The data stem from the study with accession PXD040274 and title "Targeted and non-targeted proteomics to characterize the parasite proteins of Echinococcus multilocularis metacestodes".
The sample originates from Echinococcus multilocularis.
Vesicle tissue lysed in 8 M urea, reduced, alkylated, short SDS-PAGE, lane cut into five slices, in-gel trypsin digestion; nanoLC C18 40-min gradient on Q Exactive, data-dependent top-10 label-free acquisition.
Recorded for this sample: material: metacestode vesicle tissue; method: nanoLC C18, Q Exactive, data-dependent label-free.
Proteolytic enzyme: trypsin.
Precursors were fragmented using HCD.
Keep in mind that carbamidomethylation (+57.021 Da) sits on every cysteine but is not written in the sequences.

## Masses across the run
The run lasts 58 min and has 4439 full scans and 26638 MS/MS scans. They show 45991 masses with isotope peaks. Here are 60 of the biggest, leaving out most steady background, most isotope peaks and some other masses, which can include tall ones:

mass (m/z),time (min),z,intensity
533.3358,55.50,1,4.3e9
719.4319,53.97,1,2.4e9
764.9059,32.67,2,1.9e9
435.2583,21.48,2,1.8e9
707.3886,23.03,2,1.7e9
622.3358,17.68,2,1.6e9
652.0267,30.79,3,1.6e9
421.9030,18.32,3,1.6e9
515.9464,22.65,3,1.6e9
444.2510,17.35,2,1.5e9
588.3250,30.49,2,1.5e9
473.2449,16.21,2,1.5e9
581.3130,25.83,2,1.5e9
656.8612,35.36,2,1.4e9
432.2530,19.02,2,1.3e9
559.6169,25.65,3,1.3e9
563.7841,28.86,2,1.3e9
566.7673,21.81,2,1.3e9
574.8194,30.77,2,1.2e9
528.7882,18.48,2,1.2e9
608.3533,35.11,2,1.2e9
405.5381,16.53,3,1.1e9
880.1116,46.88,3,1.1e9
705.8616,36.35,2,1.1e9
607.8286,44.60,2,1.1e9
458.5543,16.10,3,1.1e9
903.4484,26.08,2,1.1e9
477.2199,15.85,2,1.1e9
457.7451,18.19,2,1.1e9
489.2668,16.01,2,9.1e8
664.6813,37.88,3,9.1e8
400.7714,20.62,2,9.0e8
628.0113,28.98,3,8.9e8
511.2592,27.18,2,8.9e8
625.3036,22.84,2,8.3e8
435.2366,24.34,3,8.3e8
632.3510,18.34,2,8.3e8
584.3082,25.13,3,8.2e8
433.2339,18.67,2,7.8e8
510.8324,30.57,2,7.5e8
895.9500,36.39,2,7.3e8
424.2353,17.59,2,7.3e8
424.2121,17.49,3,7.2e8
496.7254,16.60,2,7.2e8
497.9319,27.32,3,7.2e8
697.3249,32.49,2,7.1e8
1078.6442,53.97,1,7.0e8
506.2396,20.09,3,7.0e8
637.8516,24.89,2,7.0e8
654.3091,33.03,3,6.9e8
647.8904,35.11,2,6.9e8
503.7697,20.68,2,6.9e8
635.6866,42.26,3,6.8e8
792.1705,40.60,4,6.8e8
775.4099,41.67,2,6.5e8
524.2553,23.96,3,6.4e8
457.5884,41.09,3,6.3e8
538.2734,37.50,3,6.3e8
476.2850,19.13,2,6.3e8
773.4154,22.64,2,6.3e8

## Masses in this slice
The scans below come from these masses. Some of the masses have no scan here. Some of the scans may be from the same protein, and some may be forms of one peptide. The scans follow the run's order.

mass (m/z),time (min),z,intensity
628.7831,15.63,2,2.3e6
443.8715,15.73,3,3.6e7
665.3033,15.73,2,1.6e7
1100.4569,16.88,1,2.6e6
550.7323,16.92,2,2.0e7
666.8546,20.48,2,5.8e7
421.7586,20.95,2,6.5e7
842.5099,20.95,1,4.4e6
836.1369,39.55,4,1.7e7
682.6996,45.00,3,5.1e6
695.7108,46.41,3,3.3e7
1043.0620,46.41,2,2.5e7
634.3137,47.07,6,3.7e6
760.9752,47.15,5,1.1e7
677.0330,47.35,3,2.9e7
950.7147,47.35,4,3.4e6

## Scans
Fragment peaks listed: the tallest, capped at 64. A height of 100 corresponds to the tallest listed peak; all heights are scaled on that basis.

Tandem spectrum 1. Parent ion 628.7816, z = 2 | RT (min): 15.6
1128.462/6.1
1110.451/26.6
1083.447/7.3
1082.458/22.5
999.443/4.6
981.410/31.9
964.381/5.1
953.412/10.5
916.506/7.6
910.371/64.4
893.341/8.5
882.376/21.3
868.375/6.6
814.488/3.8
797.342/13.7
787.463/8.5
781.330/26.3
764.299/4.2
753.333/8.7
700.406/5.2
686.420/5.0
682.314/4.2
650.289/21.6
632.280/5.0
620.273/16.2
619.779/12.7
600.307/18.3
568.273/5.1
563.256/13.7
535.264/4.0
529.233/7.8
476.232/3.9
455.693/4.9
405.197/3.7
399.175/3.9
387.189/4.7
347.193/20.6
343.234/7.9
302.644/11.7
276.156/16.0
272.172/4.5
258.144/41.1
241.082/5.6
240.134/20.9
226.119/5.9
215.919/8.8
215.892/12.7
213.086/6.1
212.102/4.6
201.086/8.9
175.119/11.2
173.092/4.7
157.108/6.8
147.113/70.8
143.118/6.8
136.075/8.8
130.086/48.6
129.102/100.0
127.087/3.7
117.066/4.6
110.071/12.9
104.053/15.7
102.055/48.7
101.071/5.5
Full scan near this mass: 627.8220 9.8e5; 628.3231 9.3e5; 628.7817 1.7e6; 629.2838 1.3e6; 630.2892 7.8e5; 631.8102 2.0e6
Putative peptide: RNYESMEAEK [very high]
From: Erlin 1 (EmuJ_000930000, A0A068Y9Z1)
Peaks accounted for:
  147.113 y1
  276.156 y2
  347.193 y3
  476.232 y4
  563.256 b4
  650.289 b5
  781.330 b6
  910.371 b7
  455.693 b7++
  981.410 b8
  1110.451 b9
  129.102 y1-H2O
  130.086 y1-NH3
  258.144 y2-H2O
  632.280 b5-H2O
  764.299 b6-NH3
  893.341 b7-NH3
  964.381 b8-NH3
  535.264 a4
  753.333 a6
  882.376 a7
  953.412 a8
  1082.458 a9
  619.779 precursor-H2O++
  620.273 precursor-NH3++
  173.092 int(EA-CO)
  201.086 int(EA)
  102.055 imm. E
  104.053 imm. M
  136.075 imm. Y

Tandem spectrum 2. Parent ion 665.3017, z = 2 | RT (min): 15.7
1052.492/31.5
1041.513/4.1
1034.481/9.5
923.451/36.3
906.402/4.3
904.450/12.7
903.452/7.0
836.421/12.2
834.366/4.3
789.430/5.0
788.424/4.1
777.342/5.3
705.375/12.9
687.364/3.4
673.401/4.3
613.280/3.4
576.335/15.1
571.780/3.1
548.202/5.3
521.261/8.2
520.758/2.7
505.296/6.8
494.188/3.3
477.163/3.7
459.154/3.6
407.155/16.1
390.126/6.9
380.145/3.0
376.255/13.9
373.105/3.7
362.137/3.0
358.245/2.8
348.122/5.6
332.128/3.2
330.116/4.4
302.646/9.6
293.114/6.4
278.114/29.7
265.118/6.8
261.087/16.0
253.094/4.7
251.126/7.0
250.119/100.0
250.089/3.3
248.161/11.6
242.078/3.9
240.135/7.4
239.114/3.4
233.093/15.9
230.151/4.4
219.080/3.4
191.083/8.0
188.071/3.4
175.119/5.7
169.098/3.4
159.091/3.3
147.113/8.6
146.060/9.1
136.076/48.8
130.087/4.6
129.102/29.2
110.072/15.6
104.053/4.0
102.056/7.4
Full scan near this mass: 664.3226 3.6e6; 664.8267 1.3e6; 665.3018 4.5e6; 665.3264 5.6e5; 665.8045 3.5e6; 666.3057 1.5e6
Putative peptide: NYESMEAEKTK [very high]
From: Erlin 1 (EmuJ_000930000, A0A068Y9Z1)
Peaks accounted for:
  147.113 y1
  248.161 y2
  376.255 y3
  505.296 y4
  576.335 y5
  705.375 y6
  836.421 y7
  923.451 y8
  1052.492 y9
  278.114 b2
  407.155 b3
  494.188 b4
  129.102 y1-H2O
  130.087 y1-NH3
  230.151 y2-H2O
  358.245 y3-H2O
  687.364 y6-H2O
  1034.481 y9-H2O
  261.087 b2-NH3
  390.126 b3-NH3
  477.163 b4-NH3
  250.119 a2
  219.080 int(SM)
  265.118 int(YE-CO)
  293.114 int(YE)
  332.128 int(MEA)
  348.122 int(ESM)
  362.137 int(YES-H2O)
  380.145 int(YES)
  102.056 imm. E
  104.053 imm. M
  136.076 imm. Y

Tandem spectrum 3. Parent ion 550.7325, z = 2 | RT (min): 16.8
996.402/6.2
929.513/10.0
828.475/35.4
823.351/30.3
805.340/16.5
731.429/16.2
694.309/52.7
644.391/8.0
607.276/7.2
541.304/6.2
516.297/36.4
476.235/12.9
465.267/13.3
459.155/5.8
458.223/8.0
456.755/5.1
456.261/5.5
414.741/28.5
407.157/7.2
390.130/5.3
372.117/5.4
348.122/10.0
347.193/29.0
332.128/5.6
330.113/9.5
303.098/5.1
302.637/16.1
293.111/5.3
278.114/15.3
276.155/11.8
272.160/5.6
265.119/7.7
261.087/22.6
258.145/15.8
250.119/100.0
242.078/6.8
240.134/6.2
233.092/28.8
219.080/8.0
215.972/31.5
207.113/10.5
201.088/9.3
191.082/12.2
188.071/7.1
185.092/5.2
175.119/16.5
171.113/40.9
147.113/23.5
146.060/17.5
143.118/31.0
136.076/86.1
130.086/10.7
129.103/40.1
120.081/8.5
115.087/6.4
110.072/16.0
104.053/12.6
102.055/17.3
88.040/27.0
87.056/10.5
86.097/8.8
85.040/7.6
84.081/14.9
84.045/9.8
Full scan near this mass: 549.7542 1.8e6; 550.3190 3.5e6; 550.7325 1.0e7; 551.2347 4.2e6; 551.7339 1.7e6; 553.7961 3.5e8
Compared with scan 1, this peptide measures about 156.10 Da lighter. Shared peaks include scan 1's y1, y2, y3 and y4. Shifted by that mass: scan 1's b4 to 407.157 (b3 here).
Putative peptide: NYESMEAEK [very high]
From: Erlin 1 (EmuJ_000930000, A0A068Y9Z1)
Peaks accounted for:
  147.113 y1
  276.155 y2
  347.193 y3
  476.235 y4
  607.276 y5
  694.309 y6
  823.351 y7
  278.114 b2
  407.157 b3
  129.103 y1-H2O
  130.086 y1-NH3
  258.145 y2-H2O
  458.223 y4-H2O
  805.340 y7-H2O
  261.087 b2-NH3
  390.130 b3-NH3
  87.056 a1
  250.119 a2
  201.088 int(EA)
  219.080 int(SM)
  265.119 int(YE-CO)
  293.111 int(YE)
  330.113 int(ESM-H2O)
  332.128 int(MEA)
  348.122 int(ESM)
  84.045 imm. E-H2O
  84.081 imm. K-NH3
  102.055 imm. E
  104.053 imm. M
  136.076 imm. Y
Further peaks fit a co-eluting peptide: AVTPSKPIMR [z=2] - b2 171.113, y1 175.119, b3 272.160, y4 516.297, y5 644.391, y6 731.429, y7 828.475

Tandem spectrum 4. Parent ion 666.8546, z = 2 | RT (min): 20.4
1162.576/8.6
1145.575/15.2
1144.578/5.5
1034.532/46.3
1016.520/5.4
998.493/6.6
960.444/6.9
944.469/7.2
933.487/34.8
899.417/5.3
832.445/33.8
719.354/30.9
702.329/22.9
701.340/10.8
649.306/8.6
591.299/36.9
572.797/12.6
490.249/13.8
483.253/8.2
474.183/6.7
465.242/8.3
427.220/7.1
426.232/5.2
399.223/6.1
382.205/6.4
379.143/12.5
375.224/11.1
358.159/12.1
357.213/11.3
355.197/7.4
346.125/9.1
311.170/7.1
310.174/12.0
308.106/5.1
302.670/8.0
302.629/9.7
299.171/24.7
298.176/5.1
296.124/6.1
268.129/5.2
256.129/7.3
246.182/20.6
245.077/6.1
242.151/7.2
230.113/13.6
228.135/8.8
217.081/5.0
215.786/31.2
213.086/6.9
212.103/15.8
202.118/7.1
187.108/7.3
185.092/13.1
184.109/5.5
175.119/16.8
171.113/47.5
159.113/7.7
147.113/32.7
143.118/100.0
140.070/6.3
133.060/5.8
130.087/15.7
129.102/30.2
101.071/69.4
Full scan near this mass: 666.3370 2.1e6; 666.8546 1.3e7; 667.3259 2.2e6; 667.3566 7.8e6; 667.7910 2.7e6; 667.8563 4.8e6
Putative peptide: AVQTTLQTDEVK [very high]
From: Erlin 1 (EmuJ_000930000, A0A068Y9Z1)
Peaks accounted for:
  147.113 y1
  246.182 y2
  375.224 y3
  490.249 y4
  591.299 y5
  719.354 y6
  832.445 y7
  933.487 y8
  1034.532 y9
  1162.576 y10
  171.113 b2
  299.171 b3
  129.102 y1-H2O
  130.087 y1-NH3
  357.213 y3-H2O
  701.340 y6-H2O
  702.329 y6-NH3
  1016.520 y9-H2O
  1144.578 y10-H2O
  1145.575 y10-NH3
  572.797 y10-H2O++
  382.205 b4-H2O
  483.253 b5-H2O
  143.118 a2
  202.118 int(QT-CO)
  212.103 int(QT-H2O)
  217.081 int(TD)
  228.135 int(VQ)
  230.113 int(QT)
  242.151 int(LQ)
  245.077 int(DE)
  346.125 int(TDE)
  474.183 int(QTDE)
  101.071 imm. Q

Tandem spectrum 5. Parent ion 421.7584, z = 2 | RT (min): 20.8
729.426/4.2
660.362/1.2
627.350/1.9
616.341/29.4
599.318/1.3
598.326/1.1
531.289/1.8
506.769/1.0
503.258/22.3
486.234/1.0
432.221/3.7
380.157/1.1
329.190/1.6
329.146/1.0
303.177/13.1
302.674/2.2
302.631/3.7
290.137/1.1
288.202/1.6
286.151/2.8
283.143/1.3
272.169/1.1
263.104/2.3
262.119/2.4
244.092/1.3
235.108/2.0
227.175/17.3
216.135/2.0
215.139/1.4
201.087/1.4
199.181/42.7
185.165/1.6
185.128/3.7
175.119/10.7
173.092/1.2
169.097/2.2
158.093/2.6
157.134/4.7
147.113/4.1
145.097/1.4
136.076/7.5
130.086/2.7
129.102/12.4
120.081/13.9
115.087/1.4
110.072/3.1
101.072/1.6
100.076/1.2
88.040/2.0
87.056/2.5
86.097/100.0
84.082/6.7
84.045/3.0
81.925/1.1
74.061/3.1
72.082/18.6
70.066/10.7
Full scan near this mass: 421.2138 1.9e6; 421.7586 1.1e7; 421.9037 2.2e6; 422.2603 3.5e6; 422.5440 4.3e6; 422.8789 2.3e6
Putative peptide: LLIAEQR [very high]
From: Erlin 1 (EmuJ_000930000, A0A068Y9Z1)
Peaks accounted for:
  175.119 y1
  303.177 y2
  432.221 y3
  503.258 y4
  616.341 y5
  729.426 y6
  227.175 b2
  158.093 y1-NH3
  286.151 y2-NH3
  486.234 y4-NH3
  598.326 y5-H2O
  599.318 y5-NH3
  199.181 a2
  157.134 int(IA-CO)
  173.092 int(AE-CO)
  185.128 int(IA)
  201.087 int(AE)
  329.146 int(AEQ)
  84.045 imm. E-H2O
  86.097 imm. L/I
  101.072 imm. Q

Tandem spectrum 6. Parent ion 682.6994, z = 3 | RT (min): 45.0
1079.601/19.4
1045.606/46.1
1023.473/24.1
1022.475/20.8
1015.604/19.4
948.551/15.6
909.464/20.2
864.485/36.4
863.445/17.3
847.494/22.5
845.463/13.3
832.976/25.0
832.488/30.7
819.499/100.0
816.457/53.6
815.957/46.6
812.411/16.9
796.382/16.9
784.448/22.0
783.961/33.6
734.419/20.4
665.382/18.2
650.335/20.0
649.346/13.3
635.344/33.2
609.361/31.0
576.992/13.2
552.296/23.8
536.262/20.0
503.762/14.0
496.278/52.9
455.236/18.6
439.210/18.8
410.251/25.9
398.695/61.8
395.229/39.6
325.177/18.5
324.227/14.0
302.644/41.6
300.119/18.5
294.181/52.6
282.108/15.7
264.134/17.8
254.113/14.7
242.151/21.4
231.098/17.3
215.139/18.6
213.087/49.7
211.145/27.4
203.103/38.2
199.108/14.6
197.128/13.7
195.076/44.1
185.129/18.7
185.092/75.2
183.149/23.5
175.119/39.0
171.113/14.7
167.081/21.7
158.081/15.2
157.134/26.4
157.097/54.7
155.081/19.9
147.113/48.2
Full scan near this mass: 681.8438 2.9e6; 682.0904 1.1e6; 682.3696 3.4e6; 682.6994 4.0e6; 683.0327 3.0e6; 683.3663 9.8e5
Putative peptide: ETSPPGFHLM(+15.99)IPLITTFK with an M+1 precursor [very high]
From: Erlin 1 (EmuJ_000930000, A0A068Y9Z1)
Peaks accounted for:
  147.113 y1
  294.181 y2
  395.229 y3
  496.278 y4
  609.361 y5
  819.499 y7
  410.251 y7++
  665.382 y11++
  815.957 y14++
  864.485 y15++
  231.098 b2
  783.961 y14-CH4SO++
  213.087 b2-H2O
  300.119 b3-H2O
  203.103 a2
  324.227 int(IPL)
  439.210 int(PGFH)
  536.262 int(PPGFH)
  552.296 int(PGFHL)
  649.346 int(PPGFHL)
  816.457 y14++ isotope

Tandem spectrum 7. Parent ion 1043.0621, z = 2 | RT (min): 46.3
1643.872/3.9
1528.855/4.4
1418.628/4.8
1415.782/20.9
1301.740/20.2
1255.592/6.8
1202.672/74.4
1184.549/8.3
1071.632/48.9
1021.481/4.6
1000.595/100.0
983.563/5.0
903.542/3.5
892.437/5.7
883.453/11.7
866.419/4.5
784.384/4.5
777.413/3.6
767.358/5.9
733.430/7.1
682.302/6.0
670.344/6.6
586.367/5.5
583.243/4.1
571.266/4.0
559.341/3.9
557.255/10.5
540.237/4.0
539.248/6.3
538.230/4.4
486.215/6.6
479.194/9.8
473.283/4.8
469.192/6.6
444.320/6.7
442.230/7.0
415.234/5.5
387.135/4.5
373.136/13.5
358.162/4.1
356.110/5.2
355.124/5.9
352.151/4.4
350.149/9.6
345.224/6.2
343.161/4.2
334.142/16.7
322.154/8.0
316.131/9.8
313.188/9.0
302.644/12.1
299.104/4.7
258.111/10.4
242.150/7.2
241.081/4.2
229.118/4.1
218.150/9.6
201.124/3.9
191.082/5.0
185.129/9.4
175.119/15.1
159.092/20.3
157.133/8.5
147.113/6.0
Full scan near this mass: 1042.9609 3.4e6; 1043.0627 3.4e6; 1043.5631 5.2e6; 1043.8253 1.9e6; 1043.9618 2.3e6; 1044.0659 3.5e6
Putative peptide: ALQEDLNVMAPGLFIQAVR [very high]
From: Erlin 1 (EmuJ_000930000, A0A068Y9Z1)
Peaks accounted for:
  175.119 y1
  345.224 y3
  473.283 y4
  586.367 y5
  733.430 y6
  903.542 y8
  1000.595 y9
  1071.632 y10
  1202.672 y11
  1301.740 y12
  1415.782 y13
  1528.855 y14
  185.129 b2
  313.188 b3
  442.230 b4
  557.255 b5
  670.344 b6
  784.384 b7
  883.453 b8
  983.563 y9-NH3
  539.248 b5-H2O
  767.358 b7-NH3
  866.419 b8-NH3
  157.133 a2
  201.124 int(DL-CO)
  229.118 int(DL)
  242.150 int(LQ)
  343.161 int(DLN)
  355.124 int(QED-H2O)
  358.162 int(EDL)
  373.136 int(QED)
  415.234 int(PGLF)
Further peaks fit a co-eluting peptide: STYWEYAYEDSMDLIAK [z=2] - y1 147.113, y2 218.150, b3 352.151, y4 444.320, b4 538.230, y5 559.341, y7 777.413, y9 1021.481, y10 1184.549, y11 1255.592

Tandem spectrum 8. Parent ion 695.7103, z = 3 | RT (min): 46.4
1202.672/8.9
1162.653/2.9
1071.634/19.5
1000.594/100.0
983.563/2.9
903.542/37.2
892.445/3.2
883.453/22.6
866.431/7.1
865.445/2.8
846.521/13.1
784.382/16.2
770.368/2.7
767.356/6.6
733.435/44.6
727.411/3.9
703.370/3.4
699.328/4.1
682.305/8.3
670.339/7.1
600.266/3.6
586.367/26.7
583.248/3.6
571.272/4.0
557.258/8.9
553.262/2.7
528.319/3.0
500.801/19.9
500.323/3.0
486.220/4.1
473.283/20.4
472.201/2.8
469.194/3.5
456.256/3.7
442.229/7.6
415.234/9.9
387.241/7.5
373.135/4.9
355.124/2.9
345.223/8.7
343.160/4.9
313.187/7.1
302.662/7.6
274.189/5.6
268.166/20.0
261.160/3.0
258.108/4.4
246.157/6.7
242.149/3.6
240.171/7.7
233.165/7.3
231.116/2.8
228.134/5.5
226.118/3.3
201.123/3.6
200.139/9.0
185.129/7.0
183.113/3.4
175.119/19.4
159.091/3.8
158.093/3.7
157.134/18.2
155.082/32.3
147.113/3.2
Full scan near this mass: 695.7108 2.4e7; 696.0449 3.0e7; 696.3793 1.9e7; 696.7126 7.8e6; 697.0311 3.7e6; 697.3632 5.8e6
Same neutral mass as scan 7, in a different charge state and at about the same time. The peaks in common include that scan's y3, y4, y5, y6, y8, y9, y10 and y11.
Putative peptide: ALQEDLNVMAPGLFIQAVR [very high]
From: Erlin 1 (EmuJ_000930000, A0A068Y9Z1)
Peaks accounted for:
  175.119 y1
  274.189 y2
  345.223 y3
  473.283 y4
  586.367 y5
  733.435 y6
  846.521 y7
  903.542 y8
  1000.594 y9
  500.801 y9++
  1071.634 y10
  1202.672 y11
  185.129 b2
  313.187 b3
  442.229 b4
  557.258 b5
  670.339 b6
  784.382 b7
  883.453 b8
  158.093 y1-NH3
  456.256 y4-NH3
  983.563 y9-NH3
  767.356 b7-NH3
  865.445 b8-H2O
  866.431 b8-NH3
  157.134 a2
  155.082 int(PG)
  200.139 int(LN-CO)
  226.118 int(APG)
  228.134 int(LN)
  231.116 int(VM)
  233.165 int(LF-CO)
  242.149 int(LQ)
  258.108 int(QE)
  261.160 int(LF)
  268.166 int(PGL)
  343.160 int(DLN)
  355.124 int(QED-H2O)
  373.135 int(QED)
  415.234 int(PGLF)
  472.201 int(EDLN)
  486.220 int(LQED)
  528.319 int(PGLFI)

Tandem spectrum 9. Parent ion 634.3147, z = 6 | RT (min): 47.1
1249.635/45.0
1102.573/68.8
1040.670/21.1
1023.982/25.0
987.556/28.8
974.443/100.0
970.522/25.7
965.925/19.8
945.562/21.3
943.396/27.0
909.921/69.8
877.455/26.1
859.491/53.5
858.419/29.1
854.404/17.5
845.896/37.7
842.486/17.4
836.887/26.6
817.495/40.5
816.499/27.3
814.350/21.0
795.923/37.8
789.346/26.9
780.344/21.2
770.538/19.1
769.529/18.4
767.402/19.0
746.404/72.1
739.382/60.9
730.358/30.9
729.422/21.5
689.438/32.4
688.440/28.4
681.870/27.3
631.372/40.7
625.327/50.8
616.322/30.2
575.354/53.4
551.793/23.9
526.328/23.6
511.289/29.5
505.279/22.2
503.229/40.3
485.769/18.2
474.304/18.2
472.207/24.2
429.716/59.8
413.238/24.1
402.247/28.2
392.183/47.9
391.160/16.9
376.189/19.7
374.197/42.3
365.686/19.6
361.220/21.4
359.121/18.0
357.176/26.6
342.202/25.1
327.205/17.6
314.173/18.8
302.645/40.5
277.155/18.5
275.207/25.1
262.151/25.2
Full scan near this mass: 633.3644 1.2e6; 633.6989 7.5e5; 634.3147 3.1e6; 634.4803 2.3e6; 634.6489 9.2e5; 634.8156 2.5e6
Putative peptide: VHHELNQFCSSHTLQEVYIDLFDQIDENLKK with an M+1 precursor [very high]
From: Erlin 1 (EmuJ_000930000, A0A068Y9Z1)
Peaks accounted for:
  275.207 y2
  631.372 y5
  746.404 y6
  859.491 y7
  987.556 y8
  1102.573 y9
  551.793 y9++
  1249.635 y10
  625.327 y10++
  681.870 y11++
  739.382 y12++
  795.923 y13++
  877.455 y14++
  374.197 b3
  503.229 b4
  616.322 b5
  730.358 b6
  365.686 b6++
  858.419 b7
  429.716 b7++
  789.346 b13++
  845.896 b14++
  909.921 b15++
  974.443 b16++
  1023.982 b17++
  970.522 y8-NH3
  485.769 y8-NH3++
  357.176 b6-NH3++
  780.344 b13-H2O++
  836.887 b14-H2O++
  965.925 b16-NH3++
  277.155 int(YI)
  342.202 int(IDL)
  359.121 int(DEN)
  376.189 int(DLF)
  391.160 int(FDQ)
  392.183 int(EVY)
  472.207 int(DQID)

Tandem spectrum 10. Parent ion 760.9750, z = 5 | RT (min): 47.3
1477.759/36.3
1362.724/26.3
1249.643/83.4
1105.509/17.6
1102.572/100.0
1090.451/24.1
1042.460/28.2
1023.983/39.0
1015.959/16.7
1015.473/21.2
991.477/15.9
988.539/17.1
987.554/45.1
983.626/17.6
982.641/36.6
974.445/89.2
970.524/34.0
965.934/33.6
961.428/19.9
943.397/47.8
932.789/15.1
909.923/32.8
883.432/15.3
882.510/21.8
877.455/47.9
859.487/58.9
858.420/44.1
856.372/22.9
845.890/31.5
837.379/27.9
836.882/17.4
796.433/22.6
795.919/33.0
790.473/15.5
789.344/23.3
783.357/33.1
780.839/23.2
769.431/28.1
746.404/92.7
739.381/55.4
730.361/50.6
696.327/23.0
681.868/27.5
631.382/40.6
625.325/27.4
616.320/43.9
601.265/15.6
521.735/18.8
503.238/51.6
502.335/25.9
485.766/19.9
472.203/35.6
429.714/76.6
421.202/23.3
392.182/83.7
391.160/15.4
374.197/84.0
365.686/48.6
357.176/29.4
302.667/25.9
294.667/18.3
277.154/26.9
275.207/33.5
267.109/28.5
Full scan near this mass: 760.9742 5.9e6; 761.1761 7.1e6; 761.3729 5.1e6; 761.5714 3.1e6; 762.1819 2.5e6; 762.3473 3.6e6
Putative peptide: VHHELNQFCSSHTLQEVYIDLFDQIDENLKK with an M+1 precursor [very high]
From: Erlin 1 (EmuJ_000930000, A0A068Y9Z1)
Peaks accounted for:
  275.207 y2
  502.335 y4
  631.382 y5
  746.404 y6
  859.487 y7
  987.554 y8
  1102.572 y9
  1249.643 y10
  625.325 y10++
  1362.724 y11
  681.868 y11++
  1477.759 y12
  739.381 y12++
  795.919 y13++
  877.455 y14++
  374.197 b3
  503.238 b4
  616.320 b5
  730.361 b6
  365.686 b6++
  858.420 b7
  429.714 b7++
  789.344 b13++
  845.890 b14++
  909.923 b15++
  974.445 b16++
  1023.983 b17++
  1105.509 b18++
  970.524 y8-NH3
  485.766 y8-NH3++
  357.176 b6-NH3++
  421.202 b7-NH3++
  780.839 b13-NH3++
  836.882 b14-H2O++
  837.379 b14-NH3++
  965.934 b16-NH3++
  1015.473 b17-NH3++
  267.109 int(HE)
  277.154 int(YI)
  391.160 int(FDQ)
  392.182 int(EVY)
  472.203 int(DQID)

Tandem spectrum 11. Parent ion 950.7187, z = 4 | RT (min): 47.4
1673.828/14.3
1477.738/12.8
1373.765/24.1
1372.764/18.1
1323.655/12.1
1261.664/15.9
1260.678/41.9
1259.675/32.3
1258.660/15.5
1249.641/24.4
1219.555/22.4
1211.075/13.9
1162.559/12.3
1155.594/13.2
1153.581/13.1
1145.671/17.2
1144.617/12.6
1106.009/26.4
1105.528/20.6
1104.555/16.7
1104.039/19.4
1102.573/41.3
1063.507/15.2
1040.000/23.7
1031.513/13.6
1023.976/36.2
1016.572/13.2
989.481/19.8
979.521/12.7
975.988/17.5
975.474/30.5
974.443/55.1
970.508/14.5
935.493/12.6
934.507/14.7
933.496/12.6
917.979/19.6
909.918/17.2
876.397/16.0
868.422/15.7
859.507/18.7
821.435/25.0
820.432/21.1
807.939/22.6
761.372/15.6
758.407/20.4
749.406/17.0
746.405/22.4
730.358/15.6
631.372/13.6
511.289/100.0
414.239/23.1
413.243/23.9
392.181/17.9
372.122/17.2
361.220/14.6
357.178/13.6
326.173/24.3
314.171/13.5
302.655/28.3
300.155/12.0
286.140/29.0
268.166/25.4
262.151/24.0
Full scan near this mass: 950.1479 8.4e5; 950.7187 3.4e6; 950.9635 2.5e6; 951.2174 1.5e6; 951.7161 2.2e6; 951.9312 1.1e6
Putative peptide: VHHELNQFCSSHTLQEVYIDLFDQIDENLKK [high]
From: Erlin 1 (EmuJ_000930000, A0A068Y9Z1)
Peaks accounted for:
  631.372 y5
  746.405 y6
  1102.573 y9
  1249.641 y10
  1477.738 y12
  730.358 b6
  909.918 b15++
  974.443 b16++
  1023.976 b17++
  1219.555 b20++
  970.508 y8-NH3
  917.979 y15-H2O++
  1153.581 y19-H2O++
  357.178 b6-NH3++
  392.181 int(EVY)

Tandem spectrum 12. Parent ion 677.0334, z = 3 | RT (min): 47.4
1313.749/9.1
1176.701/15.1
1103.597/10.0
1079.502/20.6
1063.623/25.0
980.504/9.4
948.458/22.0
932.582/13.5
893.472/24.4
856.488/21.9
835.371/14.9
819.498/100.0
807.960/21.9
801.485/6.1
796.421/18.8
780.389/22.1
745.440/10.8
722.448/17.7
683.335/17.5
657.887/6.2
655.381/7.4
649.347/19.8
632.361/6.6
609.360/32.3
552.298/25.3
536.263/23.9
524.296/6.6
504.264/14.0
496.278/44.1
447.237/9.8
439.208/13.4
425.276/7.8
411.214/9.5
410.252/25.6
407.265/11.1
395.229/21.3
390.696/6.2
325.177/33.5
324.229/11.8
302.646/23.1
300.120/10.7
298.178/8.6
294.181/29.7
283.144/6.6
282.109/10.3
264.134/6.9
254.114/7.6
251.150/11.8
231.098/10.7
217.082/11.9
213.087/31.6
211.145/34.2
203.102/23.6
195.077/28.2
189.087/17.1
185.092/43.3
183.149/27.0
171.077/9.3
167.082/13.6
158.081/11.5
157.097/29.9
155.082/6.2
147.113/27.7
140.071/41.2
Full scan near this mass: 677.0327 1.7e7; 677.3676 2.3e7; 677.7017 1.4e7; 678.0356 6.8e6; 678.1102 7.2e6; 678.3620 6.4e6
Putative peptide: ETSPPGFHLMIPLITTFK [very high]
From: Erlin 1 (EmuJ_000930000, A0A068Y9Z1)
Peaks accounted for:
  147.113 y1
  294.181 y2
  395.229 y3
  496.278 y4
  609.360 y5
  722.448 y6
  819.498 y7
  410.252 y7++
  932.582 y8
  1063.623 y9
  1176.701 y10
  807.960 y14++
  856.488 y15++
  231.098 b2
  801.485 y7-H2O
  213.087 b2-H2O
  300.120 b3-H2O
  835.371 b8-H2O
  948.458 b9-H2O
  1079.502 b10-H2O
  203.102 a2
  155.082 int(PG)
  157.097 int(SP-CO)
  167.082 int(SP-H2O)
  171.077 int(TS-H2O)
  183.149 int(IP-CO)
  185.092 int(SP)
  189.087 int(TS)
  211.145 int(IP)
  251.150 int(HL)
  324.229 int(IPL)
  425.276 int(PLIT)
  439.208 int(PGFH)
  536.263 int(PPGFH)
  649.347 int(PPGFHL)
  683.335 int(PGFHLM)

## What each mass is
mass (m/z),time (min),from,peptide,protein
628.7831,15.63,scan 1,RNYESMEAEK,Erlin 1 (A0A068Y9Z1)
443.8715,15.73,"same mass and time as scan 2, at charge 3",NYESMEAEKTK,Erlin 1 (A0A068Y9Z1)
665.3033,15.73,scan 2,NYESMEAEKTK,Erlin 1 (A0A068Y9Z1)
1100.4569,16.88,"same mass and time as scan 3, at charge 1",NYESMEAEK,Erlin 1 (A0A068Y9Z1)
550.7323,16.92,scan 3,NYESMEAEK,Erlin 1 (A0A068Y9Z1)
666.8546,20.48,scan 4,AVQTTLQTDEVK,Erlin 1 (A0A068Y9Z1)
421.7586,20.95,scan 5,LLIAEQR,Erlin 1 (A0A068Y9Z1)
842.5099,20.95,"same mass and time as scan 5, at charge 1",LLIAEQR,Erlin 1 (A0A068Y9Z1)
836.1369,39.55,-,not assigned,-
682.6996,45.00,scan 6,ETSPPGFHLM(+15.99)IPLITTFK with an M+1 precursor,Erlin 1 (A0A068Y9Z1)
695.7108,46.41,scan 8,ALQEDLNVMAPGLFIQAVR,Erlin 1 (A0A068Y9Z1)
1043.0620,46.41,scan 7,ALQEDLNVMAPGLFIQAVR,Erlin 1 (A0A068Y9Z1)
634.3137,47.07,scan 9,VHHELNQFCSSHTLQEVYIDLFDQIDENLKK with an M+1 precursor,Erlin 1 (A0A068Y9Z1)
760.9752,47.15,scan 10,VHHELNQFCSSHTLQEVYIDLFDQIDENLKK with an M+1 precursor,Erlin 1 (A0A068Y9Z1)
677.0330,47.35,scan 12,ETSPPGFHLMIPLITTFK,Erlin 1 (A0A068Y9Z1)
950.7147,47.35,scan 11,VHHELNQFCSSHTLQEVYIDLFDQIDENLKK,Erlin 1 (A0A068Y9Z1)

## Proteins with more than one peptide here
- Scans 1, 2, 3, 4, 5, 6, 7, 8, 9, 10, 11 and 12: 8 peptides of Erlin 1 (EmuJ_000930000, A0A068Y9Z1). These scans cover residues 46-75, 123-172 and 184-202 of its 379 residues.